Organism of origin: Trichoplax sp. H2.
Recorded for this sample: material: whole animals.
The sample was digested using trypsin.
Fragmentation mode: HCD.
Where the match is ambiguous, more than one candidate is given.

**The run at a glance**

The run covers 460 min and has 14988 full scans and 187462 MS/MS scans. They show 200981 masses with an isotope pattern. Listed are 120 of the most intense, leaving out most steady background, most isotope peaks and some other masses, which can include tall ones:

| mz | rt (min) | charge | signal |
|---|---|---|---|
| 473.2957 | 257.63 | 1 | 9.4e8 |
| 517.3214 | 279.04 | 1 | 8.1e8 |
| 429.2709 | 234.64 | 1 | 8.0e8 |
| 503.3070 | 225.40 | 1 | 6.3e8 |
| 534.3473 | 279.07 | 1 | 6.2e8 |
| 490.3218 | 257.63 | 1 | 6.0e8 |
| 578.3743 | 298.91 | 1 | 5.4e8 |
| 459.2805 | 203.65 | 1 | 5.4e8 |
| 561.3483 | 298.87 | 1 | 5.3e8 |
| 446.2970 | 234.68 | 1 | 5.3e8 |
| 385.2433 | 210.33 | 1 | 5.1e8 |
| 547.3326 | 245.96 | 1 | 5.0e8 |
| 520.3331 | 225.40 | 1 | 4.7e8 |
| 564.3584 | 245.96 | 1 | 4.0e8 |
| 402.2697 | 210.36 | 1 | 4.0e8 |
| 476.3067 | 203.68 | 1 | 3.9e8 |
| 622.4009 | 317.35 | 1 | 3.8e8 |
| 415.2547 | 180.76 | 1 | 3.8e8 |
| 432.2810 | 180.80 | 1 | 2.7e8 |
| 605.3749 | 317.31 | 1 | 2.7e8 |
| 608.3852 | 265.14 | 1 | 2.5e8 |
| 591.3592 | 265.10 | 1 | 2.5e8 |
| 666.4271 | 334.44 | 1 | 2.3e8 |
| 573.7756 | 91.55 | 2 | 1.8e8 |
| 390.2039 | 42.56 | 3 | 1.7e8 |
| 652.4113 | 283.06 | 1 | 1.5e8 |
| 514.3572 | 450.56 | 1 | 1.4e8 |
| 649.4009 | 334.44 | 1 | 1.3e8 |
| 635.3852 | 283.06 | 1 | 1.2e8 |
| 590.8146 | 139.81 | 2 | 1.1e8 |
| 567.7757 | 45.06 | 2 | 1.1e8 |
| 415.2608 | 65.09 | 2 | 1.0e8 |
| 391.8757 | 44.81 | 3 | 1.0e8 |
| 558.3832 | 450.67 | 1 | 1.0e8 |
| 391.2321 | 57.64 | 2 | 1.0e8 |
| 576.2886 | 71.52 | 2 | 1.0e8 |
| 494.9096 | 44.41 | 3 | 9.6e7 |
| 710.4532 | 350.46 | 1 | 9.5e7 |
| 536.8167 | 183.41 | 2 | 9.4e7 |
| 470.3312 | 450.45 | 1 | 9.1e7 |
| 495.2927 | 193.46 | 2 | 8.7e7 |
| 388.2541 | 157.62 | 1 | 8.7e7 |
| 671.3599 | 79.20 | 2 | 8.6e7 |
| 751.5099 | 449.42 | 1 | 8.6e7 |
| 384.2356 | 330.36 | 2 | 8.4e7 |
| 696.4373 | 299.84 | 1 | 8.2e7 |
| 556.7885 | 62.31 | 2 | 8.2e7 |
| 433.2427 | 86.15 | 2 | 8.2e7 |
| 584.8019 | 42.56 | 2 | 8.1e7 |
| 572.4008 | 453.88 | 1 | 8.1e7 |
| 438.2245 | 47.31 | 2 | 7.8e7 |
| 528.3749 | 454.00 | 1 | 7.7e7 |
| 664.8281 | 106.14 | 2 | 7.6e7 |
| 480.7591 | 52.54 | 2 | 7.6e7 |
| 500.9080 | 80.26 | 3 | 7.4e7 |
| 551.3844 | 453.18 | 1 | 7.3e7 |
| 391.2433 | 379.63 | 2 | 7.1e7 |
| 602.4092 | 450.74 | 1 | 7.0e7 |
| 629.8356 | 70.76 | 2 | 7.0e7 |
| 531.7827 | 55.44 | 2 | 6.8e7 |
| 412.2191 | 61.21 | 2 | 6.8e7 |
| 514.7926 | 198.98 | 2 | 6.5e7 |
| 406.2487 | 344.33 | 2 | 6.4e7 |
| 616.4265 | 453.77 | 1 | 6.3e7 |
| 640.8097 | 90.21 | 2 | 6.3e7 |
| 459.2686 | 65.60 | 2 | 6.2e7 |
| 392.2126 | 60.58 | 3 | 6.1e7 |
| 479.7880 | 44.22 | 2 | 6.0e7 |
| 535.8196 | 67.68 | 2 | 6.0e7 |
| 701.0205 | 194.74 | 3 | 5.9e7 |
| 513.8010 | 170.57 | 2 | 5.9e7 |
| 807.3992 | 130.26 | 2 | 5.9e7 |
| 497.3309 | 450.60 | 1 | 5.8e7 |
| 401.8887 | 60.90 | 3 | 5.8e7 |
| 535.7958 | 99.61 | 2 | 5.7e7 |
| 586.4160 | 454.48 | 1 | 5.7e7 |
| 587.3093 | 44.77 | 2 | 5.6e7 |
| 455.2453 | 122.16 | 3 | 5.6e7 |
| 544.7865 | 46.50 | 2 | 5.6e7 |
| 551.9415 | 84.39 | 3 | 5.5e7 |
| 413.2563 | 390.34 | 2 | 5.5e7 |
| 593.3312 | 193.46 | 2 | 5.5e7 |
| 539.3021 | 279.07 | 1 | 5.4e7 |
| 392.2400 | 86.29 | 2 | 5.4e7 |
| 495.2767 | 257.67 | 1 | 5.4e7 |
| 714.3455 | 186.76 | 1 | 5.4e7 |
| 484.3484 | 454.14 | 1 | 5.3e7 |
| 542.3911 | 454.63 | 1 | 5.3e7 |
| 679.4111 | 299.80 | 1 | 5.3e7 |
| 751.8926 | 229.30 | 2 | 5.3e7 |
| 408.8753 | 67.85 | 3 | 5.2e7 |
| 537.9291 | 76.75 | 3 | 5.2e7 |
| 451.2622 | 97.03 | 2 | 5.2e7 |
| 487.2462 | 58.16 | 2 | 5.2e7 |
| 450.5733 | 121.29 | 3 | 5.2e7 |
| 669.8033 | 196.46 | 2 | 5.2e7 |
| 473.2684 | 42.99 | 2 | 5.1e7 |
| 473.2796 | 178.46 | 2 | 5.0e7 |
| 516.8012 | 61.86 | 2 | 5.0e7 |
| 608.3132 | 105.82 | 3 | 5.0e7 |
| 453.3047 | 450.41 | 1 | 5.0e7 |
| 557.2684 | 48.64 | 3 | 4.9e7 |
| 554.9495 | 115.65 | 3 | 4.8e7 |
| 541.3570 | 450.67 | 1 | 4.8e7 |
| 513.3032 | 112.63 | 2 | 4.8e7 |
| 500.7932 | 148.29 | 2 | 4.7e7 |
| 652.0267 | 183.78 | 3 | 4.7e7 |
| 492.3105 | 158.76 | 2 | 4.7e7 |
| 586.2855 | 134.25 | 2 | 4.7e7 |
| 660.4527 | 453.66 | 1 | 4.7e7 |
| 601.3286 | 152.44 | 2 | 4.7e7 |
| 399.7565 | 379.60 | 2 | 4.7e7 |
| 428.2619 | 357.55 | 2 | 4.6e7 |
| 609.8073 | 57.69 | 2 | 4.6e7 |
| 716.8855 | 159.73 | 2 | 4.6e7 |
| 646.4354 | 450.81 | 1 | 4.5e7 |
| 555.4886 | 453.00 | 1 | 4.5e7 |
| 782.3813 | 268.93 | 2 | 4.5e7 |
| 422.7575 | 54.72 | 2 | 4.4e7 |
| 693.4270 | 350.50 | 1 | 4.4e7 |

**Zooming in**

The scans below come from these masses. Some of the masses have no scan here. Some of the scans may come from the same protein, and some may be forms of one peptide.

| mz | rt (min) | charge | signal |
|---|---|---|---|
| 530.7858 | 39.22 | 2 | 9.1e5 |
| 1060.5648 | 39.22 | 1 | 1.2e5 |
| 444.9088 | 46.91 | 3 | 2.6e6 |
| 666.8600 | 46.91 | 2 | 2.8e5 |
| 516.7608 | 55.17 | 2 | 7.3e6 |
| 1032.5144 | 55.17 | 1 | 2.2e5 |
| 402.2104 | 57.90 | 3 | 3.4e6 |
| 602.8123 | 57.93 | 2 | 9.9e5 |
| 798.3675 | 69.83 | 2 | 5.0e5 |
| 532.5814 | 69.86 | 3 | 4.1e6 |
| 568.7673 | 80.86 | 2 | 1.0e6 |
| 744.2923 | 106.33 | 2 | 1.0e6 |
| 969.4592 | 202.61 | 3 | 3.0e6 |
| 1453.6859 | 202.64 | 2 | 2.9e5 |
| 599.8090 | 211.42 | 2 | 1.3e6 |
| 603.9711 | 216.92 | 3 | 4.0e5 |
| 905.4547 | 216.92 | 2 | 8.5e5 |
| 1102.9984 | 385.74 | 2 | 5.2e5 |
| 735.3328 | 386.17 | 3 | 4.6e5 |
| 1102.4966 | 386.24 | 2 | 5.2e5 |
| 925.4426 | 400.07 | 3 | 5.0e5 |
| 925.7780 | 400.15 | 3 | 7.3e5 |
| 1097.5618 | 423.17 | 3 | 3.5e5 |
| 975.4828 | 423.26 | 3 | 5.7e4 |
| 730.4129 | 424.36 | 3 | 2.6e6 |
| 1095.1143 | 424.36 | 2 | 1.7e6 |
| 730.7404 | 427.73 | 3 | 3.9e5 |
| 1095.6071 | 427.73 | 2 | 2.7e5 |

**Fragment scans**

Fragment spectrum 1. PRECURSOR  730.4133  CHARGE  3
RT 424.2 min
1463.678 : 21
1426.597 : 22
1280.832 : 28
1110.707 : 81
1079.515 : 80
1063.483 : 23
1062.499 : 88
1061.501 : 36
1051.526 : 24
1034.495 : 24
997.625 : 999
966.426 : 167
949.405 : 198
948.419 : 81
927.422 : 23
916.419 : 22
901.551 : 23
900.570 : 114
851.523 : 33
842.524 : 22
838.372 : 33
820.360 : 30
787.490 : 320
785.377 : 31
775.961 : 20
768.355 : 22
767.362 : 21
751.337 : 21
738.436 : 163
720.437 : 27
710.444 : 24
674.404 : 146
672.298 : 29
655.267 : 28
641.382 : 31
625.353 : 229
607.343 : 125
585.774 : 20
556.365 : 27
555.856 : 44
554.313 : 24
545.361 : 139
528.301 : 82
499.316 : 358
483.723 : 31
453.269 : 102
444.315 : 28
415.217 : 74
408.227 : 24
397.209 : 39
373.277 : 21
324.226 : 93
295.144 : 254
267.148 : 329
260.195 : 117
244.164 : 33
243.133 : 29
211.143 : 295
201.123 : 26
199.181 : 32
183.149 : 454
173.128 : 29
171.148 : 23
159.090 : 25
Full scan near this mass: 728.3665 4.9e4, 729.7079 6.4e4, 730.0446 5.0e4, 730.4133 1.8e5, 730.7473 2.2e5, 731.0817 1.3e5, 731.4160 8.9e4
Suggested sequence: FFIGDGNSAGILPIIETAILK
Posterior probability: 99%
Next best: none close
Fragment ions: {"y2": 260.20, "y3": 373.28, "y4": 444.32, "y5": 545.36, "y6": 674.40, "y7": 787.49, "y8": 900.57, "y9": 997.63, "y9++": 499.32, "y10": 1110.71, "y10++": 555.86, "b2": 295.14, "b3": 408.23, "b7": 751.34, "b8": 838.37, "b10": 966.43, "b11": 1079.52, "b8-H2O": 820.36, "b10-H2O": 948.42, "b10-NH3": 949.41, "b11-H2O": 1061.50, "a2": 267.15, "int(LP-CO)": 183.15, "int(LP)": 211.14, "int(IE)": 243.13, "int(ILP)": 324.23, "int(IETA)": 415.22, "int(PIIE)": 453.27, "int(PIIET)": 554.31, "int(PIIETA)": 625.35}

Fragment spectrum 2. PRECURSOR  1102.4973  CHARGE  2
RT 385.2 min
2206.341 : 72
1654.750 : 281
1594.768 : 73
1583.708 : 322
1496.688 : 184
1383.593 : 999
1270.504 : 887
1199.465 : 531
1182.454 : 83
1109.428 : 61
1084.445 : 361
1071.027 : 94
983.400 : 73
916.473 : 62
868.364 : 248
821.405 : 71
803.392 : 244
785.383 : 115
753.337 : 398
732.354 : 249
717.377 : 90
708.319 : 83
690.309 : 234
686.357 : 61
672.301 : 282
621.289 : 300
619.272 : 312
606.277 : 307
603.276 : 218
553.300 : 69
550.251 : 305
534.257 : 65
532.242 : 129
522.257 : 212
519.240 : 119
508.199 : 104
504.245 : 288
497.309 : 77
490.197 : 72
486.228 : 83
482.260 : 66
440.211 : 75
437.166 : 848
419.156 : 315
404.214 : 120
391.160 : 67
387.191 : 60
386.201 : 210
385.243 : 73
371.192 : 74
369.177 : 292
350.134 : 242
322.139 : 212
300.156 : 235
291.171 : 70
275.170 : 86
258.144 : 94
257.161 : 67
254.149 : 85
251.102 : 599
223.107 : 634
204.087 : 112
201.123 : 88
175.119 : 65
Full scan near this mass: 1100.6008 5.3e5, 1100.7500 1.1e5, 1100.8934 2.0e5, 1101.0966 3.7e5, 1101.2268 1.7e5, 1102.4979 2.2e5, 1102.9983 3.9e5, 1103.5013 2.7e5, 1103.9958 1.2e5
Suggested sequence: SYADIASILADTDDFSDEQK
Posterior probability: 99%
Next best: none close
Fragment ions: {"y2": 275.17, "y3": 404.21, "y4": 519.24, "y5": 606.28, "y6": 753.34, "y7": 868.36, "y8": 983.40, "y9": 1084.45, "y10": 1199.47, "y11": 1270.50, "y12": 1383.59, "y13": 1496.69, "y14": 1583.71, "y15": 1654.75, "b2": 251.10, "b3": 322.14, "b4": 437.17, "b5": 550.25, "b6": 621.29, "b7": 708.32, "b8": 821.41, "y2-H2O": 257.16, "y2-NH3": 258.14, "y3-H2O": 386.20, "y3-NH3": 387.19, "y10-NH3": 1182.45, "b4-H2O": 419.16, "b5-H2O": 532.24, "b6-H2O": 603.28, "b7-H2O": 690.31, "b8-H2O": 803.39, "b9-H2O": 916.47, "a2": 223.11, "a5": 522.26, "int(SI)": 201.12, "int(ADI)": 300.16, "int(YAD)": 350.13, "int(ADIA)": 371.19, "int(IASI)": 385.24}

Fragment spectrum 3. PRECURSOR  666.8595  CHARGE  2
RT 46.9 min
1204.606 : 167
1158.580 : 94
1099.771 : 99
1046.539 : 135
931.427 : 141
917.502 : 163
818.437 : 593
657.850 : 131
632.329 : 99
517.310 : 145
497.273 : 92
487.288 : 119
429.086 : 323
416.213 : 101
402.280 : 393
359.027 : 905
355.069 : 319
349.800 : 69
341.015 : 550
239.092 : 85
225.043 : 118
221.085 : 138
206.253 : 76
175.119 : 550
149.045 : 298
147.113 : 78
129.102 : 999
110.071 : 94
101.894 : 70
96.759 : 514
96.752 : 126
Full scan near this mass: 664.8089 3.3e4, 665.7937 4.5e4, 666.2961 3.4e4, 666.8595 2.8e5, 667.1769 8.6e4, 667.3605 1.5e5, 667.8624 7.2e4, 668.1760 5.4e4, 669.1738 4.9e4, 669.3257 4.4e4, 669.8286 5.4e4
Suggested sequence: KGTEVSVDDVKR
Posterior probability: 99%
Next best: none close
Fragment ions: {"y1": 175.12, "y3": 402.28, "y4": 517.31, "y5": 632.33, "y7": 818.44, "y8": 917.50, "y9": 1046.54, "y11": 1204.61, "b4": 416.21, "b9": 931.43, "b11": 1158.58, "b5-H2O": 497.27, "p-H2O++": 657.85}

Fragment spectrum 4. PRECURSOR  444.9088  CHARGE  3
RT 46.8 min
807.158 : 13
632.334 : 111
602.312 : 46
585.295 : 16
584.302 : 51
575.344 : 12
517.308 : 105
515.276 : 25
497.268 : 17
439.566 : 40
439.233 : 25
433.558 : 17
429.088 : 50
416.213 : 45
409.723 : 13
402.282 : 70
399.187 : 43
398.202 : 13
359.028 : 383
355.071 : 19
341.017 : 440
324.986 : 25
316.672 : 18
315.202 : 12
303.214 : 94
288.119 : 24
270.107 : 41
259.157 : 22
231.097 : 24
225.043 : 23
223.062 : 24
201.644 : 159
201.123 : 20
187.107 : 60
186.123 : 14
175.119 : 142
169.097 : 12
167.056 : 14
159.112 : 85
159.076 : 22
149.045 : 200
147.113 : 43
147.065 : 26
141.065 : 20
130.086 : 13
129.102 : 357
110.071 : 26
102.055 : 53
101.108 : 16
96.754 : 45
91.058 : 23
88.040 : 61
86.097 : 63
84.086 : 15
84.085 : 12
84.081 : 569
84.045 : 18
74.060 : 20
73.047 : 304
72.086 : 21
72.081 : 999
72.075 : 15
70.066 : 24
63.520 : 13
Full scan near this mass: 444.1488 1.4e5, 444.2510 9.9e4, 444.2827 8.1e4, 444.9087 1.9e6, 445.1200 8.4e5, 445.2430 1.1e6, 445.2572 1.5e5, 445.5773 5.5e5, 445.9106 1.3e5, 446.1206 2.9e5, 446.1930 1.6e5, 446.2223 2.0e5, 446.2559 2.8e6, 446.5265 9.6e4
The same neutral mass as scan 3, in a different charge state and at about the same time. The peaks in common include that scan's b4, y1, y3, y4 and y5.
Suggested sequence: KGTEVSVDDVKR
Posterior probability: 99%
Next best: none close
Fragment ions: {"y1": 175.12, "y2": 303.21, "y3": 402.28, "y3++": 201.64, "y4": 517.31, "y4++": 259.16, "y5": 632.33, "y5++": 316.67, "y7++": 409.72, "b2": 186.12, "b4": 416.21, "b5": 515.28, "b6": 602.31, "b2-NH3": 169.10, "b4-H2O": 398.20, "b4-NH3": 399.19, "b5-H2O": 497.27, "b6-H2O": 584.30, "a1": 101.11, "p-NH3+++": 439.23, "int(GTE-H2O)": 270.11, "int(GTE)": 288.12, "V immonium": 72.08, "T immonium": 74.06, "E-H2O immonium": 84.05, "K-NH3 immonium": 84.08, "D immonium": 88.04, "E immonium": 102.06}

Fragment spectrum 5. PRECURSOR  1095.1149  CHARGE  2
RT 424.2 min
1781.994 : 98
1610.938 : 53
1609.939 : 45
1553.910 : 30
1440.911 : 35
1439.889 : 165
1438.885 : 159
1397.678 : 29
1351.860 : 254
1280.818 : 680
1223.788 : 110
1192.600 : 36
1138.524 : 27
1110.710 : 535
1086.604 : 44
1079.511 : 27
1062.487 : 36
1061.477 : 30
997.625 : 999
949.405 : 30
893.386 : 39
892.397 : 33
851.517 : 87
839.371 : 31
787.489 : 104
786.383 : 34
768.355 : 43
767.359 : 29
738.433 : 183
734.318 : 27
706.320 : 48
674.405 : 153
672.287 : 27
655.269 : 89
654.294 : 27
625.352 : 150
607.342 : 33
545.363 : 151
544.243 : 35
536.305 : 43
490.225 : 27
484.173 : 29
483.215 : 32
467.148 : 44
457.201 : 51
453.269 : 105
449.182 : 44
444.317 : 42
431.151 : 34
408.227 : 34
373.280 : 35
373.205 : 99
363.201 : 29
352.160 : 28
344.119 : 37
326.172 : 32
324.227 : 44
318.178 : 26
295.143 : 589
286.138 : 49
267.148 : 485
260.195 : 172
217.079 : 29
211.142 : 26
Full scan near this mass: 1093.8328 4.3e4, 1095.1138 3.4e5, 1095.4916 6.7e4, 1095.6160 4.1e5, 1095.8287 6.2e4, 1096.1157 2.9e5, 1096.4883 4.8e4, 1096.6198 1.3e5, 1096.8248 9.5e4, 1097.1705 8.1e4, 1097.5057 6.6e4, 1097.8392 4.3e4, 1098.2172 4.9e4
Same neutral mass as scan 1, at another charge and at about the same time. The peaks in common include scan 1's y2, y3, y4, y5, y6, y7, y9 and y10.
Suggested sequence: FFIGDGNSAGILPIIETAILK
Posterior probability: 99%
Next best: none close
Fragment ions: {"y2": 260.20, "y3": 373.28, "y4": 444.32, "y5": 545.36, "y6": 674.41, "y7": 787.49, "y9": 997.63, "y10": 1110.71, "y11": 1223.79, "y12": 1280.82, "y13": 1351.86, "y14": 1438.89, "y16": 1609.94, "y18": 1781.99, "b2": 295.14, "b3": 408.23, "b11": 1079.51, "b12": 1192.60, "b7-NH3": 734.32, "b10-NH3": 949.41, "b11-NH3": 1062.49, "a2": 267.15, "p-NH3++": 1086.60, "int(LP)": 211.14, "int(IGD)": 286.14, "int(FIG)": 318.18, "int(ILP)": 324.23, "int(GDGN)": 344.12, "int(PIIE)": 453.27, "int(PIIETA)": 625.35, "y14 iso1": 1439.89, "y16 iso1": 1610.94}

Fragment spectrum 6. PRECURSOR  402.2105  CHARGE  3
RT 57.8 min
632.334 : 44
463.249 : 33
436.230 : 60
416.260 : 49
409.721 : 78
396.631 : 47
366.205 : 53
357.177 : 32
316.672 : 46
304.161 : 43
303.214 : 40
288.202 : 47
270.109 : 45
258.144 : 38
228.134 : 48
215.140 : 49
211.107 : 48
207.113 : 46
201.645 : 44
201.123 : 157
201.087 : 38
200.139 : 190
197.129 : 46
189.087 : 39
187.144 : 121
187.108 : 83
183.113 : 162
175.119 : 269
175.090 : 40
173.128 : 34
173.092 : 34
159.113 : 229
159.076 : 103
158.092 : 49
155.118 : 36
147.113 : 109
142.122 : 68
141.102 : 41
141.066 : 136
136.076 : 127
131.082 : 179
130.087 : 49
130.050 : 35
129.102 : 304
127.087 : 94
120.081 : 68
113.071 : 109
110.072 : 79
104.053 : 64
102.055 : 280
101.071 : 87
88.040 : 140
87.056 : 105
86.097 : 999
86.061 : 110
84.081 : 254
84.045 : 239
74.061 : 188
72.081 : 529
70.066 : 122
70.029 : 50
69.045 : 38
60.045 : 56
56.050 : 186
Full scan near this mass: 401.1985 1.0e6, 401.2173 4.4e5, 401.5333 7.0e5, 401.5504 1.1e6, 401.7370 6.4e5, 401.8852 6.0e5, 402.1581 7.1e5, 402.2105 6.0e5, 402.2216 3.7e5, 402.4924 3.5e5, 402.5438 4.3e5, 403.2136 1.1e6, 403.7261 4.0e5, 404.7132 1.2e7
Relative to scan 4, this peptide measures about 128.09 Da lighter. The peaks in common include that scan's y1, y2, y3++, y5, y5++ and y7++.
Suggested sequence: GTEVSVDDVKR
Posterior probability: 99%
Next best: none close
Fragment ions: {"y1": 175.12, "y2": 303.21, "y3++": 201.65, "y5": 632.33, "y5++": 316.67, "y6++": 366.21, "y7++": 409.72, "b2": 159.08, "y1-NH3": 158.09, "b2-H2O": 141.07, "b3-H2O": 270.11, "a2": 131.08, "S immonium": 60.05, "V immonium": 72.08, "T immonium": 74.06, "E-H2O immonium": 84.05, "K-NH3 immonium": 84.08, "D immonium": 88.04, "E immonium": 102.06}

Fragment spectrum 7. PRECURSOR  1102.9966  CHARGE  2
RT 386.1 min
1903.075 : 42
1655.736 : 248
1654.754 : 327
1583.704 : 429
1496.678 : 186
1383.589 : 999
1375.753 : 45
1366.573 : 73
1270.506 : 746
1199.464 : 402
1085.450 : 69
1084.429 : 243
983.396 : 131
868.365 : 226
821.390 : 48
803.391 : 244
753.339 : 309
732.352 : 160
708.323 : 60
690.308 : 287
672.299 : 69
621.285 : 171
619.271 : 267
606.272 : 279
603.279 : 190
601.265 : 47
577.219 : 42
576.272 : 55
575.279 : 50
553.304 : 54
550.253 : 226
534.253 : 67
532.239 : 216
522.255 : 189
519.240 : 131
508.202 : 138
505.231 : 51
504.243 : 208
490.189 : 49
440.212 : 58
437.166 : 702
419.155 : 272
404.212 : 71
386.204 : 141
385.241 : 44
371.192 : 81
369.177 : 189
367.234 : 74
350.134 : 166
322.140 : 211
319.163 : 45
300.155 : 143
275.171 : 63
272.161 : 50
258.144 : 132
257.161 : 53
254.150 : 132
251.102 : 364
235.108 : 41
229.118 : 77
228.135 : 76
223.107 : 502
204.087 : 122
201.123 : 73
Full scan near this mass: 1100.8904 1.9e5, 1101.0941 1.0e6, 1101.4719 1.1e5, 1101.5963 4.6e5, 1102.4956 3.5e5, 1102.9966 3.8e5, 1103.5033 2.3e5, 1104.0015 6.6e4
Suggested sequence: SYADIASILADTDDFSDEQK with an M+1 precursor
Posterior probability: 99%
Next best: none close
Fragment ions: {"y2": 275.17, "y3": 404.21, "y4": 519.24, "y5": 606.27, "y6": 753.34, "y7": 868.37, "y8": 983.40, "y9": 1084.43, "y10": 1199.46, "y11": 1270.51, "y12": 1383.59, "y13": 1496.68, "y14": 1583.70, "y15": 1654.75, "b2": 251.10, "b3": 322.14, "b4": 437.17, "b5": 550.25, "b6": 621.29, "b7": 708.32, "y2-H2O": 257.16, "y2-NH3": 258.14, "y3-H2O": 386.20, "y12-NH3": 1366.57, "b4-H2O": 419.16, "b5-H2O": 532.24, "b6-H2O": 603.28, "b7-H2O": 690.31, "b8-H2O": 803.39, "a2": 223.11, "a5": 522.26, "int(SI)": 201.12, "int(DI)": 229.12, "int(YA)": 235.11, "int(IAS-H2O)": 254.15, "int(IAS)": 272.16, "int(ADI)": 300.16, "int(YAD)": 350.13, "int(ADIA)": 371.19, "int(IASI)": 385.24}

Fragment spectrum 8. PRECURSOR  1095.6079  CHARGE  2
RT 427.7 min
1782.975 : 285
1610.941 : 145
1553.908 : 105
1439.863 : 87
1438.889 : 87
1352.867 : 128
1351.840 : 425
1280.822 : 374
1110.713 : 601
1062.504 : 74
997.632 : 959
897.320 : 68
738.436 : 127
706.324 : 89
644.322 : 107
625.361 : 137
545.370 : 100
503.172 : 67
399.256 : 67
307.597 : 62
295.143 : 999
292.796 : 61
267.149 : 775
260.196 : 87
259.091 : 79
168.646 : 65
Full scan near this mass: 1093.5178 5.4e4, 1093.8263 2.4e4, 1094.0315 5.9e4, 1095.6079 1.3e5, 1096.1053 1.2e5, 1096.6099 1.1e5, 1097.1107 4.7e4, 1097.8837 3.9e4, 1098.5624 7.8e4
Compared with scan 1, the neutral mass is about 0.98 Da heavier. Shared peaks include scan 1's b2, y2, y5, y9 and y10.
Suggested sequence: FFIGDGN[Deamidated]SAGILPIIETAILK
Posterior probability: 95%
Next best: none close
Fragment ions: {"y2": 260.20, "y5": 545.37, "y9": 997.63, "y10": 1110.71, "y12": 1280.82, "y13": 1351.84, "y14": 1438.89, "y15": 1553.91, "y16": 1610.94, "y18": 1782.98, "b2": 295.14, "b11-H2O": 1062.50, "a2": 267.15}

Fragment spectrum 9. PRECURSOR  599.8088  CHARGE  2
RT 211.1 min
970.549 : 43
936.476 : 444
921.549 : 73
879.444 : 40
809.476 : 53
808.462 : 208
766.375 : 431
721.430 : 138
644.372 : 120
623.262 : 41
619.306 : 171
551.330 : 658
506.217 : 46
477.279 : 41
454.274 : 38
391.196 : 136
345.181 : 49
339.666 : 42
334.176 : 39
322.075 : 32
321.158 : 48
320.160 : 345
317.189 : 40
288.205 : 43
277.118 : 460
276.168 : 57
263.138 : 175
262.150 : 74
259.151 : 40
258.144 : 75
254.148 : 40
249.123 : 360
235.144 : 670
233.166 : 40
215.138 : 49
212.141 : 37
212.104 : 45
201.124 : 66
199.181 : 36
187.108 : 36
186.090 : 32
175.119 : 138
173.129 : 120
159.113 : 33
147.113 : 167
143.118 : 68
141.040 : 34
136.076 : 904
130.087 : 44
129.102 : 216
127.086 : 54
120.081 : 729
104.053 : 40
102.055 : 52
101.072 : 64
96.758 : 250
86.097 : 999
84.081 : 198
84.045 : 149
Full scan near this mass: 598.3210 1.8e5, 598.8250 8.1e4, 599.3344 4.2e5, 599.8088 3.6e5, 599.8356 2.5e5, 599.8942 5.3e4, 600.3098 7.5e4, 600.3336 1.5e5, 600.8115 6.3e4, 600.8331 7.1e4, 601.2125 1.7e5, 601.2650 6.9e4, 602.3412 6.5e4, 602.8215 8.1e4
Suggested sequence: VYGLFLDESR
Posterior probability: 99%
Next best: none close
Fragment ions: {"y1": 175.12, "y2": 262.15, "y3": 391.20, "y4": 506.22, "y5": 619.31, "y6": 766.38, "y7": 879.44, "y8": 936.48, "b2": 263.14, "b3": 320.16, "a2": 235.14, "int(YGL)": 334.18, "E-H2O immonium": 84.05, "L/I immonium": 86.10, "E immonium": 102.06, "F immonium": 120.08, "Y immonium": 136.08}

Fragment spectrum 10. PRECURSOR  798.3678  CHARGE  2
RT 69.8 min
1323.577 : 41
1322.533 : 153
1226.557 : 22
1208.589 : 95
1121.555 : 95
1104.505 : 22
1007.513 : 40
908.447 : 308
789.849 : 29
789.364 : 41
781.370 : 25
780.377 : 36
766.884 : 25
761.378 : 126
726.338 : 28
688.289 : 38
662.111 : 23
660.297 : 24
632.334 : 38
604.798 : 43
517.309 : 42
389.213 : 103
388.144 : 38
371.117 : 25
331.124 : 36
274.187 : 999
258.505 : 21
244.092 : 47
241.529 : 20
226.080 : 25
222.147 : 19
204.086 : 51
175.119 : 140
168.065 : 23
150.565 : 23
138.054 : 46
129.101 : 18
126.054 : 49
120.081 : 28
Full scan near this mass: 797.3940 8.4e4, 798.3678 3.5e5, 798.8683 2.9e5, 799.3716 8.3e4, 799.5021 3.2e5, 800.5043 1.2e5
Suggested sequence: GSNESNVFEDKDVR
Posterior probability: 99%
Next best: none close
Fragment ions: {"y1": 175.12, "y2": 274.19, "y3": 389.21, "y4": 517.31, "y5": 632.33, "y6": 761.38, "y7": 908.45, "y8": 1007.51, "y9": 1121.56, "y10": 1208.59, "y10++": 604.80, "y12++": 726.34, "b4": 388.14, "b7": 688.29, "b4-NH3": 371.12, "a7": 660.30, "p-H2O++": 789.36, "p-NH3++": 789.85, "int(NE-H2O)": 226.08, "int(NE)": 244.09, "int(SNE)": 331.12, "F immonium": 120.08}

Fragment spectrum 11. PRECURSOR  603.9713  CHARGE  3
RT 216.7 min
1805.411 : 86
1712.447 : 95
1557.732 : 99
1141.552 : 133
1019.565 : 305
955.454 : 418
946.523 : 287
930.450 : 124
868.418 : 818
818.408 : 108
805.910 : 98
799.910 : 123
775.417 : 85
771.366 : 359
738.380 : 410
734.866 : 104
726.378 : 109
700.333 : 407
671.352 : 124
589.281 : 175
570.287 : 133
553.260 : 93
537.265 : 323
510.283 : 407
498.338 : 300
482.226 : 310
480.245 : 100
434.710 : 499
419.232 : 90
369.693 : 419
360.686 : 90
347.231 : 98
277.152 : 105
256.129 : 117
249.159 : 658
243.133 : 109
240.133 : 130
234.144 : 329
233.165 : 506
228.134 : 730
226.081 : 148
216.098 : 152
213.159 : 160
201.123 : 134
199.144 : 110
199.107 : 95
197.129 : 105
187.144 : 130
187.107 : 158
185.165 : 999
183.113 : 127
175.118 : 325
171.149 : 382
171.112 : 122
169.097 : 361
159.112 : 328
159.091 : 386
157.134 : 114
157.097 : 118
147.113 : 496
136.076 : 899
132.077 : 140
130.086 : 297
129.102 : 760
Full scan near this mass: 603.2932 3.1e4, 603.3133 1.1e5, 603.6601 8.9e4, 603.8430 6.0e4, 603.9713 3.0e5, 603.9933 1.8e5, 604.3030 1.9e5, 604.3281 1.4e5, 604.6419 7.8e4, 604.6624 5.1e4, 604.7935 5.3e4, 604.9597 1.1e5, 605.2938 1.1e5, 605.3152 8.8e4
Suggested sequence: QGEIAAVSVSPAYGFGEK
Posterior probability: 99%
Next best: none close
Fragment ions: {"y1": 147.11, "y4": 480.25, "y5": 537.27, "y6": 700.33, "y7": 771.37, "y8": 868.42, "y8++": 434.71, "y9": 955.45, "y11": 1141.55, "b6": 570.29, "y1-H2O": 129.10, "y1-NH3": 130.09, "b5-NH3": 482.23, "b6-NH3": 553.26, "b8-H2O": 738.38, "int(SPA)": 256.13, "Y immonium": 136.08}

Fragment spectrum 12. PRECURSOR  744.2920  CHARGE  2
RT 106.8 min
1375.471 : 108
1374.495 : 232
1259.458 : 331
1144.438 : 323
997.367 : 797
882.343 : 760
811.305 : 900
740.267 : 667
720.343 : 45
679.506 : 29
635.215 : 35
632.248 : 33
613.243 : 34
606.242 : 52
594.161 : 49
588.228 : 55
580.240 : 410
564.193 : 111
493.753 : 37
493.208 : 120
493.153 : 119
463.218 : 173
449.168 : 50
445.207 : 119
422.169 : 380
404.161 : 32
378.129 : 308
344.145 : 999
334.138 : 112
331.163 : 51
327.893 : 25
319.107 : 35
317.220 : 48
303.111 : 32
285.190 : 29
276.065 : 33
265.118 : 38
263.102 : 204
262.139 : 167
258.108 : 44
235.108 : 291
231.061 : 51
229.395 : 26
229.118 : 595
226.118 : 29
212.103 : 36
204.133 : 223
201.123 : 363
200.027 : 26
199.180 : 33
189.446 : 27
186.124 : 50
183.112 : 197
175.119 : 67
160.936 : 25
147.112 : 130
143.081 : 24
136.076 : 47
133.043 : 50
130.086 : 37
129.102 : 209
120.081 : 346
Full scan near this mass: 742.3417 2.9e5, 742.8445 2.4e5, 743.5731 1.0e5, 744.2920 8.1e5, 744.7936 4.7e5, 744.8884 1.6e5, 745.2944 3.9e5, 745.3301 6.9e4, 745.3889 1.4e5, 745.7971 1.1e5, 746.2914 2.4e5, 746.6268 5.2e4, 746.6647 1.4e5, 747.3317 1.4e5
Suggested sequence: IDDFDAAC[Carbamidomethyl]SAC[Carbamidomethyl]DK
Posterior probability: 99%
Next best: none close
Fragment ions: {"y1": 147.11, "y2": 262.14, "y3": 422.17, "y4": 493.21, "y5": 580.24, "y6": 740.27, "y7": 811.31, "y8": 882.34, "y9": 997.37, "y10": 1144.44, "y11": 1259.46, "y12": 1374.50, "b2": 229.12, "b3": 344.15, "b5": 606.24, "y1-H2O": 129.10, "y1-NH3": 130.09, "y3-H2O": 404.16, "b5-H2O": 588.23, "a2": 201.12, "int(AA)": 143.08, "int(DD)": 231.06, "int(DF-CO)": 235.11, "int(DAA)": 258.11, "int(DF)": 263.10, "int(C[Carbamidomethyl]D)": 276.07, "int(AAC[Carbamidomethyl])": 303.11, "int(AC[Carbamidomethyl]S)": 319.11, "int(FDA)": 334.14, "int(DDF)": 378.13, "int(DFDA)": 449.17, "int(DDFD)": 493.15, "F immonium": 120.08, "C(cam) immonium": 133.04}

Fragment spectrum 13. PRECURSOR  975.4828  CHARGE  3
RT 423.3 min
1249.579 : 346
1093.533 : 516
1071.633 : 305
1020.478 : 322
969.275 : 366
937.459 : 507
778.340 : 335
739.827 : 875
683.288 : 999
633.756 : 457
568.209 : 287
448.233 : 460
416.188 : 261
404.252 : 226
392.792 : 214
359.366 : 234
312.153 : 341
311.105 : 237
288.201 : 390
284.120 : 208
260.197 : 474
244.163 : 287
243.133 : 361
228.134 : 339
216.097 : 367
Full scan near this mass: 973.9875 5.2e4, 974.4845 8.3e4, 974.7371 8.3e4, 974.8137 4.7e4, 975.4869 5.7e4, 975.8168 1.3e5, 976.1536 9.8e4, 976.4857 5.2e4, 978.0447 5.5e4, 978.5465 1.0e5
Suggested sequence: YM[Oxidation]QEPLLELSQLLTSDDEEILC[Carbamidomethyl]LR
Posterior probability: 90%
Next best: none close
Fragment ions: {"y2": 288.20, "y3": 448.23, "y10": 1249.58, "b2": 311.11, "b4": 568.21, "b6": 778.34, "b8": 1020.48}

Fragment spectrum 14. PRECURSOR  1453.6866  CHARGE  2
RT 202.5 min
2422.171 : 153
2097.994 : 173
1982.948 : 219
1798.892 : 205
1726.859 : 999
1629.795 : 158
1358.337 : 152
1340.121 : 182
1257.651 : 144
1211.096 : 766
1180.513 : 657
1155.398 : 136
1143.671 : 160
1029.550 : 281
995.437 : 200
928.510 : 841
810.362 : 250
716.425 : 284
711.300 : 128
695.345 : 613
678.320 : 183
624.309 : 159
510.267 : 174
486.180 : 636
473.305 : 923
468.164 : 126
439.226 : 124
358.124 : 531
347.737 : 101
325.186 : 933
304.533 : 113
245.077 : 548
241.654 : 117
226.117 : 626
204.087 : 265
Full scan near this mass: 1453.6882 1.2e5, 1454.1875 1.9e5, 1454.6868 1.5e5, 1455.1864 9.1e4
Suggested sequence: [Acetyl]-ADEQPQVNANAPGEGEDITPDKDGGVLK
Posterior probability: 90%
Next best: none close
Fragment ions: {"y5": 473.31, "y7": 716.43, "y9": 928.51, "y10": 1029.55, "y12": 1257.65, "y16": 1629.80, "y17": 1726.86, "y20": 1982.95, "y24++": 1211.10, "b3": 358.12, "b4": 486.18, "b6": 711.30, "b7": 810.36, "b9": 995.44, "b11": 1180.51, "b4-H2O": 468.16, "int(QP)": 226.12, "int(DE)": 245.08, "int(PQV)": 325.19, "int(PQVN)": 439.23, "int(PQVNA)": 510.27, "int(PQVNAN)": 624.31}

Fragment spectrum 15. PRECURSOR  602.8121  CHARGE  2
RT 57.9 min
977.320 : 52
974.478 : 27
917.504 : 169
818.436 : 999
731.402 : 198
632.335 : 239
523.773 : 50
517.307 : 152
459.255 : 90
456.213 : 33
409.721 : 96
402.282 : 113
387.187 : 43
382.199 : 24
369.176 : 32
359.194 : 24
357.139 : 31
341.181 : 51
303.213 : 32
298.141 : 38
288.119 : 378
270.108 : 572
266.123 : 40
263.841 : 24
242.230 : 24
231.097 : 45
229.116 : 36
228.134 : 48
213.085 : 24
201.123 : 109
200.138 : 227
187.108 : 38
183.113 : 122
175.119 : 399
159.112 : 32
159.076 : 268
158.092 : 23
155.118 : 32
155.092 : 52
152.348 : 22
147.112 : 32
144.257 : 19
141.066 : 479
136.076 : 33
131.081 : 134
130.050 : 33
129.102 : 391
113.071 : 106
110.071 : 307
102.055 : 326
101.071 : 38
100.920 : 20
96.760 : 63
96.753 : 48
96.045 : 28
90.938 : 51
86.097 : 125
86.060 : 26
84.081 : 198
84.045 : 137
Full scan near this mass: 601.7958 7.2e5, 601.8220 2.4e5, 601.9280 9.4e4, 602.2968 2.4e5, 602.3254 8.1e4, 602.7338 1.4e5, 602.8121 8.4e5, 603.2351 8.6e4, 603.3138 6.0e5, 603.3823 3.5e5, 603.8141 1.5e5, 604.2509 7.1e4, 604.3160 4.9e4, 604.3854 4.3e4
Same neutral mass as scan 6, in a different charge state and at about the same time. Recurring here: that scan's b2, y1, y2, y5 and y7++.
Suggested sequence: GTEVSVDDVKR
Posterior probability: 99%
Next best: none close
Fragment ions: {"y1": 175.12, "y2": 303.21, "y3": 402.28, "y4": 517.31, "y5": 632.34, "y6": 731.40, "y7": 818.44, "y7++": 409.72, "y8": 917.50, "y8++": 459.26, "y9++": 523.77, "b2": 159.08, "b3": 288.12, "b4": 387.19, "y1-NH3": 158.09, "b2-H2O": 141.07, "b3-H2O": 270.11, "b4-H2O": 369.18, "b5-H2O": 456.21, "a2": 131.08, "a4": 359.19, "int(VS-CO)": 159.11, "int(VS)": 187.11, "int(EV-CO)": 201.12, "int(TE-H2O)": 213.09, "int(EV)": 229.12, "int(TE)": 231.10, "E-H2O immonium": 84.05, "K-NH3 immonium": 84.08, "E immonium": 102.06}

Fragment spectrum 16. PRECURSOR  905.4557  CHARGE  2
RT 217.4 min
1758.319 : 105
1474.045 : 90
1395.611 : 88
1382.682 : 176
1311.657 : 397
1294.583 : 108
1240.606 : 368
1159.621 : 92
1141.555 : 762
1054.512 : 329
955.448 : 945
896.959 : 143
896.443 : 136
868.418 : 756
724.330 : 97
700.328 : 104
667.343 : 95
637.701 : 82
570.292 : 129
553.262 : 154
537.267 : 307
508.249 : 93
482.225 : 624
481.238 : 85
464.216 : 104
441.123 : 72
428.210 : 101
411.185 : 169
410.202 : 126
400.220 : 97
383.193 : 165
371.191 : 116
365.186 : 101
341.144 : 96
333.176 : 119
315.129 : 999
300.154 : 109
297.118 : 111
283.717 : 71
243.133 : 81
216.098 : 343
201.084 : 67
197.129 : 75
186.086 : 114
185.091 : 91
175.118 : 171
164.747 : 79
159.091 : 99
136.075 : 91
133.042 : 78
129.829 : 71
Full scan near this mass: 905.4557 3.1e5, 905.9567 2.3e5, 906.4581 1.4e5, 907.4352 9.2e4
The same neutral mass as scan 11, at another charge. Shared peaks include that scan's b6, y5, y6, y8, y9 and y11.
Suggested sequence: QGEIAAVSVSPAYGFGEK
Posterior probability: 99%
Next best: none close
Fragment ions: {"y3": 333.18, "y5": 537.27, "y6": 700.33, "y8": 868.42, "y9": 955.45, "y10": 1054.51, "y11": 1141.56, "y12": 1240.61, "y13": 1311.66, "y14": 1382.68, "b2": 186.09, "b3": 315.13, "b4": 428.21, "b6": 570.29, "b3-H2O": 297.12, "b4-H2O": 410.20, "b4-NH3": 411.19, "b5-H2O": 481.24, "b5-NH3": 482.23, "b6-NH3": 553.26, "a4": 400.22, "p-H2O++": 896.44, "int(SP)": 185.09, "int(EI)": 243.13, "int(GEI)": 300.15, "int(GEIA)": 371.19, "Y immonium": 136.08}

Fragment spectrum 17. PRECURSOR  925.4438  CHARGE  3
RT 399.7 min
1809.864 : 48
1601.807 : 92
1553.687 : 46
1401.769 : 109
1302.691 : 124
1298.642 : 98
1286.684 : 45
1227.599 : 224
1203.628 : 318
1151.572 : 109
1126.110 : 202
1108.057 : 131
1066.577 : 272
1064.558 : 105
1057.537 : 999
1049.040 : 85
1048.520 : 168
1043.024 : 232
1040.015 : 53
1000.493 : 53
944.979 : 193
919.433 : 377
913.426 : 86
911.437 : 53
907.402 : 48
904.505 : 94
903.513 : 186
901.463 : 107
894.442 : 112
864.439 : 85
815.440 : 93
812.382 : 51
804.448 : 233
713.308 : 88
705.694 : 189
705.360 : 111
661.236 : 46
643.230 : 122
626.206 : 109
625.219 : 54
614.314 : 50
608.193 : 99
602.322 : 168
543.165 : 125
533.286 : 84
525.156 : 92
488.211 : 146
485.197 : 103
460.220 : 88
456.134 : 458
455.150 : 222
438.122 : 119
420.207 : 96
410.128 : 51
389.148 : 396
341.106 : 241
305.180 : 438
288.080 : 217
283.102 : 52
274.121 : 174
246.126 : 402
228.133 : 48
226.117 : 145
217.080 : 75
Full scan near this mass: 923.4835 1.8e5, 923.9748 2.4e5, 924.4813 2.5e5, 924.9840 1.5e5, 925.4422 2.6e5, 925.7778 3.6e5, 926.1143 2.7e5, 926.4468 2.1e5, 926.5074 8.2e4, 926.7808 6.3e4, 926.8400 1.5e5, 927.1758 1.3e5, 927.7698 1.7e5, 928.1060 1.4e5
Suggested sequence: QGN[Deamidated]GDSTPQSGDEVVVHYVGTLLDGTK
Posterior probability: 90%
Next best: none close
Fragment ions: {"y3": 305.18, "y4": 420.21, "y5": 533.29, "y8": 804.45, "y9": 903.51, "y10": 1066.58, "y11": 1203.63, "y11++": 602.32, "y12": 1302.69, "y13": 1401.77, "y15++": 815.44, "y17++": 901.46, "y18++": 944.98, "y20++": 1057.54, "y21++": 1108.06, "y22++": 1151.57, "b7": 661.24, "y16-NH3++": 864.44, "y19-NH3++": 1000.49, "y20-H2O++": 1048.52, "b3-H2O": 283.10, "b4-NH3": 341.11, "b5-H2O": 455.15, "b5-NH3": 456.13, "b6-NH3": 543.17, "b7-H2O": 643.23, "p-H2O+++": 919.43, "int(PQ)": 226.12, "int(N[Deamidated]GD)": 288.08, "int(PQSGD)": 485.20}

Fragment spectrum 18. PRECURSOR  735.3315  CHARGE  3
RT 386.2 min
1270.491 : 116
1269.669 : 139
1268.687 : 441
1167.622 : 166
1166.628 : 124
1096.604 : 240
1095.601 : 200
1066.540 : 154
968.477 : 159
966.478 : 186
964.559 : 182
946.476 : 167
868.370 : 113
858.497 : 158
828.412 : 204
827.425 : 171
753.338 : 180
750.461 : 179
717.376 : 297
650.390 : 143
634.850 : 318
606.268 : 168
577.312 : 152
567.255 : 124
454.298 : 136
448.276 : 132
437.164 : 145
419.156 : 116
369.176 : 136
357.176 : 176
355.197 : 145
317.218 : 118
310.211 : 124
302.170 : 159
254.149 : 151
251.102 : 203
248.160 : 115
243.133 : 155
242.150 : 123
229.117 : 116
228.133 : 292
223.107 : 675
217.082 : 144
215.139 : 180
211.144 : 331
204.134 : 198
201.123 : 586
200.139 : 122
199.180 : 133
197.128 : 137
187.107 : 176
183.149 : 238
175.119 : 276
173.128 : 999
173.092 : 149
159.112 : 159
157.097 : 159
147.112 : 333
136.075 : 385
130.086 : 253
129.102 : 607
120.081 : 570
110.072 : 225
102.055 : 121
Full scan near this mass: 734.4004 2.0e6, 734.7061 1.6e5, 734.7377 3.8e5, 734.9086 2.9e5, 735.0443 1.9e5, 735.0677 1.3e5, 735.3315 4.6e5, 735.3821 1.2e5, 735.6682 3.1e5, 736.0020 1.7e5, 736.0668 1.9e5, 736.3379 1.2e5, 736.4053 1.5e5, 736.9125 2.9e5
Same neutral mass as scan 2, at another charge. Recurring here: that scan's b2, b4, y5, y6, y7 and y11.
Suggested sequence: SYADIASILADTDDFSDEQK
Posterior probability: 90%
Next best: none close
Fragment ions: {"y1": 147.11, "y5": 606.27, "y6": 753.34, "y7": 868.37, "y11": 1270.49, "b2": 251.10, "b4": 437.16, "y1-H2O": 129.10, "y1-NH3": 130.09, "b4-H2O": 419.16, "a2": 223.11, "E immonium": 102.06, "F immonium": 120.08, "Y immonium": 136.08}

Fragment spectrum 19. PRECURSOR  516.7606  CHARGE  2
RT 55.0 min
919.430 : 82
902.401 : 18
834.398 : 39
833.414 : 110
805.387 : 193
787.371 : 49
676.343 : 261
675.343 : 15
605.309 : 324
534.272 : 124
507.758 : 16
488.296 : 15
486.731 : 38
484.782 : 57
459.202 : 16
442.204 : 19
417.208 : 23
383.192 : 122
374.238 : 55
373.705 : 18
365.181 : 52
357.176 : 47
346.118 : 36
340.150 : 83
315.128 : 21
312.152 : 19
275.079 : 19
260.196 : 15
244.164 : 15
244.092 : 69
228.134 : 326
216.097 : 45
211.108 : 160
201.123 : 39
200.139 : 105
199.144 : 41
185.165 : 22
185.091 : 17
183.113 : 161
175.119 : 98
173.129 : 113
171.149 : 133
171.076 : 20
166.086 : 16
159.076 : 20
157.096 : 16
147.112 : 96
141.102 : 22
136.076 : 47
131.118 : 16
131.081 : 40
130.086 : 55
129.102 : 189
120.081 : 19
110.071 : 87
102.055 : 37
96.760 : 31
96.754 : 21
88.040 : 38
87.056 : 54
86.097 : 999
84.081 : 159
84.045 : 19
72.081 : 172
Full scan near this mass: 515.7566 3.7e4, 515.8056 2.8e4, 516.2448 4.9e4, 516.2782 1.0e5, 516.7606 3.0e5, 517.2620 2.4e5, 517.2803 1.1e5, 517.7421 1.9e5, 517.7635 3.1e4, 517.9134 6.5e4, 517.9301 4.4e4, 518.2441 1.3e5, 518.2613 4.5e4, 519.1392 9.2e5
Suggested sequence: LNEAAC[Carbamidomethyl]NLK
Posterior probability: 99%
Next best: none close
Fragment ions: {"y1": 147.11, "y2": 260.20, "y3": 374.24, "y4": 534.27, "y5": 605.31, "y6": 676.34, "y7": 805.39, "y8": 919.43, "b2": 228.13, "b3": 357.18, "y1-H2O": 129.10, "y1-NH3": 130.09, "y7-H2O": 787.37, "y8-NH3": 902.40, "b2-NH3": 211.11, "b3-NH3": 340.15, "a2": 200.14, "p-H2O++": 507.76, "int(NE-CO)": 216.10, "int(NE)": 244.09, "int(C[Carbamidomethyl]N)": 275.08, "int(NEA)": 315.13, "int(AC[Carbamidomethyl]N)": 346.12, "int(AC[Carbamidomethyl]NL)": 459.20, "E-H2O immonium": 84.05, "K-NH3 immonium": 84.08, "L/I immonium": 86.10, "N immonium": 87.06, "E immonium": 102.06}

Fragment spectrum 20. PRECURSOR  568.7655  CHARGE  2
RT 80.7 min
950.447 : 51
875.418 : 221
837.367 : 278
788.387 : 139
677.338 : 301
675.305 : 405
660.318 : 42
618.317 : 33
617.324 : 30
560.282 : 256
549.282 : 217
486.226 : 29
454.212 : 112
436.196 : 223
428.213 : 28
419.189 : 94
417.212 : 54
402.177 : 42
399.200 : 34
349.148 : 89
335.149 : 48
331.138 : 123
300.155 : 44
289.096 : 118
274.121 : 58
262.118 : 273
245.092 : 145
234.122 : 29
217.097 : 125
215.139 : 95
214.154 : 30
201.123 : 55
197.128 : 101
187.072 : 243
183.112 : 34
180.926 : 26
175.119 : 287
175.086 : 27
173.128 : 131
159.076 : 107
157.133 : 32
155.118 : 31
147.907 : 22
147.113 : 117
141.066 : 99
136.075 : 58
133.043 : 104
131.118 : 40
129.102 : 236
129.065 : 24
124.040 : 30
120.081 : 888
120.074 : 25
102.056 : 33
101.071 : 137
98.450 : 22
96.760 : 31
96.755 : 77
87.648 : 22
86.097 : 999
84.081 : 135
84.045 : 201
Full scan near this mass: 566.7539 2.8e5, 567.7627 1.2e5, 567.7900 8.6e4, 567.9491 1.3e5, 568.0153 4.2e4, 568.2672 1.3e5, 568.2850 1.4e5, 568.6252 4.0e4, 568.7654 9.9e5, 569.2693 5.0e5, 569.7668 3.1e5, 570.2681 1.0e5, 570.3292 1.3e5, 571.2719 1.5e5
Suggested sequence: GEIC[Carbamidomethyl]QLTC[Carbamidomethyl]R
Posterior probability: 99%
Next best: none close
Fragment ions: {"y1": 175.12, "y2": 335.15, "y3": 436.20, "y4": 549.28, "y5": 677.34, "y6": 837.37, "y6++": 419.19, "y7": 950.45, "b2": 187.07, "b3": 300.16, "y5-NH3": 660.32, "a2": 159.08, "int(IC[Carbamidomethyl]Q)": 402.18, "E-H2O immonium": 84.05, "L/I immonium": 86.10, "Q immonium": 101.07, "E immonium": 102.06, "C(cam) immonium": 133.04}

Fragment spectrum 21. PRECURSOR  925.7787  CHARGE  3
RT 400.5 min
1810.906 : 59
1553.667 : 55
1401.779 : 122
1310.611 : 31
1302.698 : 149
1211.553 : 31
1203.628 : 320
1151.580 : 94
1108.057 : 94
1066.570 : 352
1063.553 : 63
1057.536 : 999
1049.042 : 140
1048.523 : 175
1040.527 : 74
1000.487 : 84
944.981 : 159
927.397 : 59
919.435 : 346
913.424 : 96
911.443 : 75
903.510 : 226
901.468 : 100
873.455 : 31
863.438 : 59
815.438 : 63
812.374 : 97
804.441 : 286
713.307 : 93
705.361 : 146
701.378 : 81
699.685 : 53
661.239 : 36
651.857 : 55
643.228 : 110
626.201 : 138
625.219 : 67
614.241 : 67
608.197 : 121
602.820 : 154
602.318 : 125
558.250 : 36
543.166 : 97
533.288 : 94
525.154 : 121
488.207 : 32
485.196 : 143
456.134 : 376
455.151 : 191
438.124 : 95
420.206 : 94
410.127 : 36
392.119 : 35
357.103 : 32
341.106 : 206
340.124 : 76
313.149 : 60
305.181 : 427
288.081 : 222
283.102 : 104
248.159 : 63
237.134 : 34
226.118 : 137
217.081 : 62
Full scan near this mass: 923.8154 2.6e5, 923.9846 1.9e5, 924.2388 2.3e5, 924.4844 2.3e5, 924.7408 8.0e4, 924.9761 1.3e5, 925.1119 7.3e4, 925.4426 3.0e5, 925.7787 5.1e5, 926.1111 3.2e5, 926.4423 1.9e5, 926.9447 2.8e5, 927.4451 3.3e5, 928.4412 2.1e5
Suggested sequence: QGN[Deamidated]GDSTPQSGDEVVVHYVGTLLDGTK with an M+1 precursor
Posterior probability: 90%
Next best: none close
Fragment ions: {"y2": 248.16, "y3": 305.18, "y4": 420.21, "y5": 533.29, "y8": 804.44, "y9": 903.51, "y10": 1066.57, "y11": 1203.63, "y11++": 602.32, "y12": 1302.70, "y12++": 651.86, "y15++": 815.44, "y17++": 901.47, "y18++": 944.98, "y20++": 1057.54, "y21++": 1108.06, "y22++": 1151.58, "b7": 661.24, "y20-H2O++": 1048.52, "b3-H2O": 283.10, "b4-H2O": 340.12, "b4-NH3": 341.11, "b5-H2O": 455.15, "b5-NH3": 456.13, "b6-NH3": 543.17, "b7-H2O": 643.23, "b16-H2O": 1553.67, "b18-H2O++": 927.40, "p-H2O+++": 919.44, "int(PQ)": 226.12, "int(VH)": 237.13, "int(N[Deamidated]GD)": 288.08, "int(PQS)": 313.15, "int(PQSGD)": 485.20, "int(PQSGDE)": 614.24, "y11++ iso1": 602.82}

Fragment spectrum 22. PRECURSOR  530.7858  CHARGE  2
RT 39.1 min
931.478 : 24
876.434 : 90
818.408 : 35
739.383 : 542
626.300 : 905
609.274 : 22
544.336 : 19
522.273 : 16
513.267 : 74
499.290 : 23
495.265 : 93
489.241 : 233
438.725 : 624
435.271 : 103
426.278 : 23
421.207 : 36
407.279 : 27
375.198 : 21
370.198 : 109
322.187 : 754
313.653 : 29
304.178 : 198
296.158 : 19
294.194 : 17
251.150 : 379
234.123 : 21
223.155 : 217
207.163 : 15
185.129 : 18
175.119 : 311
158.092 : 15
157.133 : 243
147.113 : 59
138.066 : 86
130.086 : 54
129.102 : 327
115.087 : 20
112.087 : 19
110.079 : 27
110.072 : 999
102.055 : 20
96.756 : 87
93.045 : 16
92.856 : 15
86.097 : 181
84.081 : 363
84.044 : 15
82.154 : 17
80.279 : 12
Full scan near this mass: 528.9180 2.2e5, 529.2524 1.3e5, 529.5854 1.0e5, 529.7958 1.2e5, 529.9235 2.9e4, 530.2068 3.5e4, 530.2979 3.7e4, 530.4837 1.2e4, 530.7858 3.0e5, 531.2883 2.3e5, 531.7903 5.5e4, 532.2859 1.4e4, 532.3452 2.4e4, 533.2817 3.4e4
Suggested sequence: ALHLHNAER
Posterior probability: 99%
Next best: none close
Fragment ions: {"y1": 175.12, "y3": 375.20, "y4": 489.24, "y5": 626.30, "y5++": 313.65, "y6": 739.38, "y6++": 370.20, "y7++": 438.73, "y8++": 495.27, "b2": 185.13, "b3": 322.19, "b4": 435.27, "y1-NH3": 158.09, "y5-NH3": 609.27, "b3-H2O": 304.18, "a2": 157.13, "a3": 294.19, "a4": 407.28, "p-NH3++": 522.27, "int(LH-CO)": 223.16, "int(LH)": 251.15, "E-H2O immonium": 84.04, "L/I immonium": 86.10, "E immonium": 102.06, "H immonium": 110.07, "R-NH3 immonium": 112.09}

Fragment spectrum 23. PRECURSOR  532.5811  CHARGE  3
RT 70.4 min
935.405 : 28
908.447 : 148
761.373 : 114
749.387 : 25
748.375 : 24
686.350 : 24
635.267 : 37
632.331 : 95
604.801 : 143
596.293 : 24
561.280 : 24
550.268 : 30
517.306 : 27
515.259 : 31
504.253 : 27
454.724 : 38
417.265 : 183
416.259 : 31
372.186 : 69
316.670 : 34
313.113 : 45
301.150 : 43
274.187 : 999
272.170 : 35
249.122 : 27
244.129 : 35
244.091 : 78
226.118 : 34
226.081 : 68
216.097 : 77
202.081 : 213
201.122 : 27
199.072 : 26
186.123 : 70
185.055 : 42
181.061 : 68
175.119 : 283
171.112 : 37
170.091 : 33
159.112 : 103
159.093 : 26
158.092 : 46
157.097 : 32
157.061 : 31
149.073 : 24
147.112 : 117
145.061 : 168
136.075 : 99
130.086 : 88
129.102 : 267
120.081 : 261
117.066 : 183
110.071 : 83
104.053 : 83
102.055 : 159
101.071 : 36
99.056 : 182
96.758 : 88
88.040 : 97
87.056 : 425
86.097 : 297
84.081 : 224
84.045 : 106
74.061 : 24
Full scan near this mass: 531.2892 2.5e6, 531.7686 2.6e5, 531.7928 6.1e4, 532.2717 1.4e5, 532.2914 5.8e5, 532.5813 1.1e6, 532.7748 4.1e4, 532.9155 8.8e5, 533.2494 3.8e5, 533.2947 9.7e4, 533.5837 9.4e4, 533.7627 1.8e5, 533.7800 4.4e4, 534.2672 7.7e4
Same neutral mass as scan 10, at another charge. The peaks in common include that scan's y1, y2, y4, y5, y6, y7 and y10++.
Suggested sequence: GSNESNVFEDKDVR
Posterior probability: 99%
Next best: none close
Fragment ions: {"y1": 175.12, "y2": 274.19, "y4": 517.31, "y5": 632.33, "y5++": 316.67, "y6": 761.37, "y7": 908.45, "y7++": 454.72, "y8++": 504.25, "y9++": 561.28, "y10++": 604.80, "b2": 145.06, "y1-NH3": 158.09, "y3-NH3": 372.19, "y10-NH3++": 596.29, "a2": 117.07, "int(SN)": 202.08, "int(NE-CO)": 216.10, "int(NE-H2O)": 226.08, "int(NE)": 244.09, "int(DK)": 244.13, "int(SNV)": 301.15, "E-H2O immonium": 84.05, "K-NH3 immonium": 84.08, "N immonium": 87.06, "D immonium": 88.04, "E immonium": 102.06, "F immonium": 120.08}

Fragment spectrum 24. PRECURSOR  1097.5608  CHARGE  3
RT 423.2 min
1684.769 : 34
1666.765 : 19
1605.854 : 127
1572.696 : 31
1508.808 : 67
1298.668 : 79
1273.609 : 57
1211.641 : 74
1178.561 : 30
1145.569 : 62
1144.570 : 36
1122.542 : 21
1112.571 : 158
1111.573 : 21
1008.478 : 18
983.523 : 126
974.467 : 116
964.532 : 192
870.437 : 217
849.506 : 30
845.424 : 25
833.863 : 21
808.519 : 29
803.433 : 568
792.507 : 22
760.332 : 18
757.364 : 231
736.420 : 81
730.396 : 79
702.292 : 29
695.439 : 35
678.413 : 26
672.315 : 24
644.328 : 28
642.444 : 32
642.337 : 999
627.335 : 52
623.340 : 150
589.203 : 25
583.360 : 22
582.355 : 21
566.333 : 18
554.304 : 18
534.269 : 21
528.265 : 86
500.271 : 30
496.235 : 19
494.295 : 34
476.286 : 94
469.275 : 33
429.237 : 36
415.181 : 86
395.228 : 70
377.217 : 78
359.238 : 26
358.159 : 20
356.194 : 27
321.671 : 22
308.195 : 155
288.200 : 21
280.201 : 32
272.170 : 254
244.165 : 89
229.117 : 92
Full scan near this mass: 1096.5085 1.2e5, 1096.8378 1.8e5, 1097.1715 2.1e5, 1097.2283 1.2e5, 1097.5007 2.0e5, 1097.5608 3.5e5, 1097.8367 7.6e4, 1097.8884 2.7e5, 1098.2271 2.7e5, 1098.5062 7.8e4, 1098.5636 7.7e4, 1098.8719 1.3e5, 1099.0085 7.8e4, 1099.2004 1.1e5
Suggested sequence: DLEGIVNELQSEEDLPPISVELIDPC[Carbamidomethyl]IPR with an M+1 precursor
Posterior probability: 98%
Next best: none close
Fragment ions: {"y2": 272.17, "y5": 642.34, "y5++": 321.67, "y6": 757.36, "y9": 1112.57, "y10": 1211.64, "y11": 1298.67, "y13": 1508.81, "y14": 1605.85, "y14++": 803.43, "b2": 229.12, "b3": 358.16, "b4": 415.18, "b5": 528.27, "b6": 627.34, "y20-NH3++": 1145.57, "b15-H2O": 1666.77, "a5": 500.27, "int(LPP)": 308.20, "int(PPIS)": 395.23, "int(PPISV)": 494.30, "int(PPISVE)": 623.34}

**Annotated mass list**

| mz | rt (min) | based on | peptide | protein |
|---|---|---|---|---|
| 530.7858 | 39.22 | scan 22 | ALHLHNAER | peptidylprolyl isomerase (B3RJB5) |
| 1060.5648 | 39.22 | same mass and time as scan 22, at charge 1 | ALHLHNAER | peptidylprolyl isomerase (B3RJB5) |
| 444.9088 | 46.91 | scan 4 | KGTEVSVDDVKR | RuvB-like helicase (B3RKS2) |
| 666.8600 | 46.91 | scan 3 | KGTEVSVDDVKR | RuvB-like helicase (B3RKS2) |
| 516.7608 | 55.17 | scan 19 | LNEAAC[Carbamidomethyl]NLK | peptidylprolyl isomerase (B3RJB5) |
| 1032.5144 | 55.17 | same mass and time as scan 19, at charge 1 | LNEAAC[Carbamidomethyl]NLK | peptidylprolyl isomerase (B3RJB5) |
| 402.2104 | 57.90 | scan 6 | GTEVSVDDVKR | RuvB-like helicase (B3RKS2) |
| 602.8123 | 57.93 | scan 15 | GTEVSVDDVKR | RuvB-like helicase (B3RKS2) |
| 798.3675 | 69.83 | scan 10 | GSNESNVFEDKDVR | peptidylprolyl isomerase (B3RJB5) |
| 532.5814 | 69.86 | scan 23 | GSNESNVFEDKDVR | peptidylprolyl isomerase (B3RJB5) |
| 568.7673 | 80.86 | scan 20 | GEIC[Carbamidomethyl]QLTC[Carbamidomethyl]R | peptidylprolyl isomerase (B3RJB5) |
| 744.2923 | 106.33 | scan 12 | IDDFDAAC[Carbamidomethyl]SAC[Carbamidomethyl]DK | peptidylprolyl isomerase (B3RJB5) |
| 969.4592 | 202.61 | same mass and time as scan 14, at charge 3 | [Acetyl]-ADEQPQVNANAPGEGEDITPDKDGGVLK | peptidylprolyl isomerase (B3RJB5) |
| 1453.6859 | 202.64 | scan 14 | [Acetyl]-ADEQPQVNANAPGEGEDITPDKDGGVLK | peptidylprolyl isomerase (B3RJB5) |
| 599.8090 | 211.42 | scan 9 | VYGLFLDESR | RuvB-like helicase (B3RKS2) |
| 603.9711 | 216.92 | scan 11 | QGEIAAVSVSPAYGFGEK | peptidylprolyl isomerase (B3RJB5) |
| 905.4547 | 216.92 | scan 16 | QGEIAAVSVSPAYGFGEK | peptidylprolyl isomerase (B3RJB5) |
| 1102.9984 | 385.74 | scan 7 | SYADIASILADTDDFSDEQK with an M+1 precursor | peptidylprolyl isomerase (B3RJB5) |
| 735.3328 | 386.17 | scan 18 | SYADIASILADTDDFSDEQK | peptidylprolyl isomerase (B3RJB5) |
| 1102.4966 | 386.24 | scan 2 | SYADIASILADTDDFSDEQK | peptidylprolyl isomerase (B3RJB5) |
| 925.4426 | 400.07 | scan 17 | QGN[Deamidated]GDSTPQSGDEVVVHYVGTLLDGTK | peptidylprolyl isomerase (B3RJB5) |
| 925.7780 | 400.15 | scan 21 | QGN[Deamidated]GDSTPQSGDEVVVHYVGTLLDGTK with an M+1 precursor | peptidylprolyl isomerase (B3RJB5) |
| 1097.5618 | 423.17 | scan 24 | DLEGIVNELQSEEDLPPISVELIDPC[Carbamidomethyl]IPR with an M+1 precursor | Suppressor of Ty 6 homolog (B3S561) |
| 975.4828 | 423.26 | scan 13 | YM[Oxidation]QEPLLELSQLLTSDDEEILC[Carbamidomethyl]LR | Suppressor of Ty 6 homolog (B3S561) |
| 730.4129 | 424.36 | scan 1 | FFIGDGNSAGILPIIETAILK | peptidylprolyl isomerase (B3RJB5) |
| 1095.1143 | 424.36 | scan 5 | FFIGDGNSAGILPIIETAILK | peptidylprolyl isomerase (B3RJB5) |
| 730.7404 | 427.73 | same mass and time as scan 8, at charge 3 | FFIGDGN[Deamidated]SAGILPIIETAILK | peptidylprolyl isomerase (B3RJB5) |
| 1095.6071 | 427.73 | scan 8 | FFIGDGN[Deamidated]SAGILPIIETAILK | peptidylprolyl isomerase (B3RJB5) |

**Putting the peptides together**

- Scans 1, 2, 5, 7, 8, 10, 11, 12, 14, 16, 17, 18, 19, 20, 21, 22 and 23: 10 peptides of peptidylprolyl isomerase (TRIADDRAFT_51478, B3RJB5, Trichoplax adhaerens). These scans cover residues 2-29, 34-60, 94-102, 169-203, 206-223, 285-304, 316-337 and 389-397 of its 441 residues.
- Scans 3, 4, 6, 9 and 15: 3 peptides of RuvB-like helicase (TRIADDRAFT_36940, B3RKS2, Trichoplax adhaerens). These scans cover residues 418-439 of its 476 residues.
- Scans 13 and 24: 2 peptides of Suppressor of Ty 6 homolog (TRIADDRAFT_59208, B3S561, Trichoplax adhaerens). These scans cover residues 738-766 and 794-817 of its 1541 residues.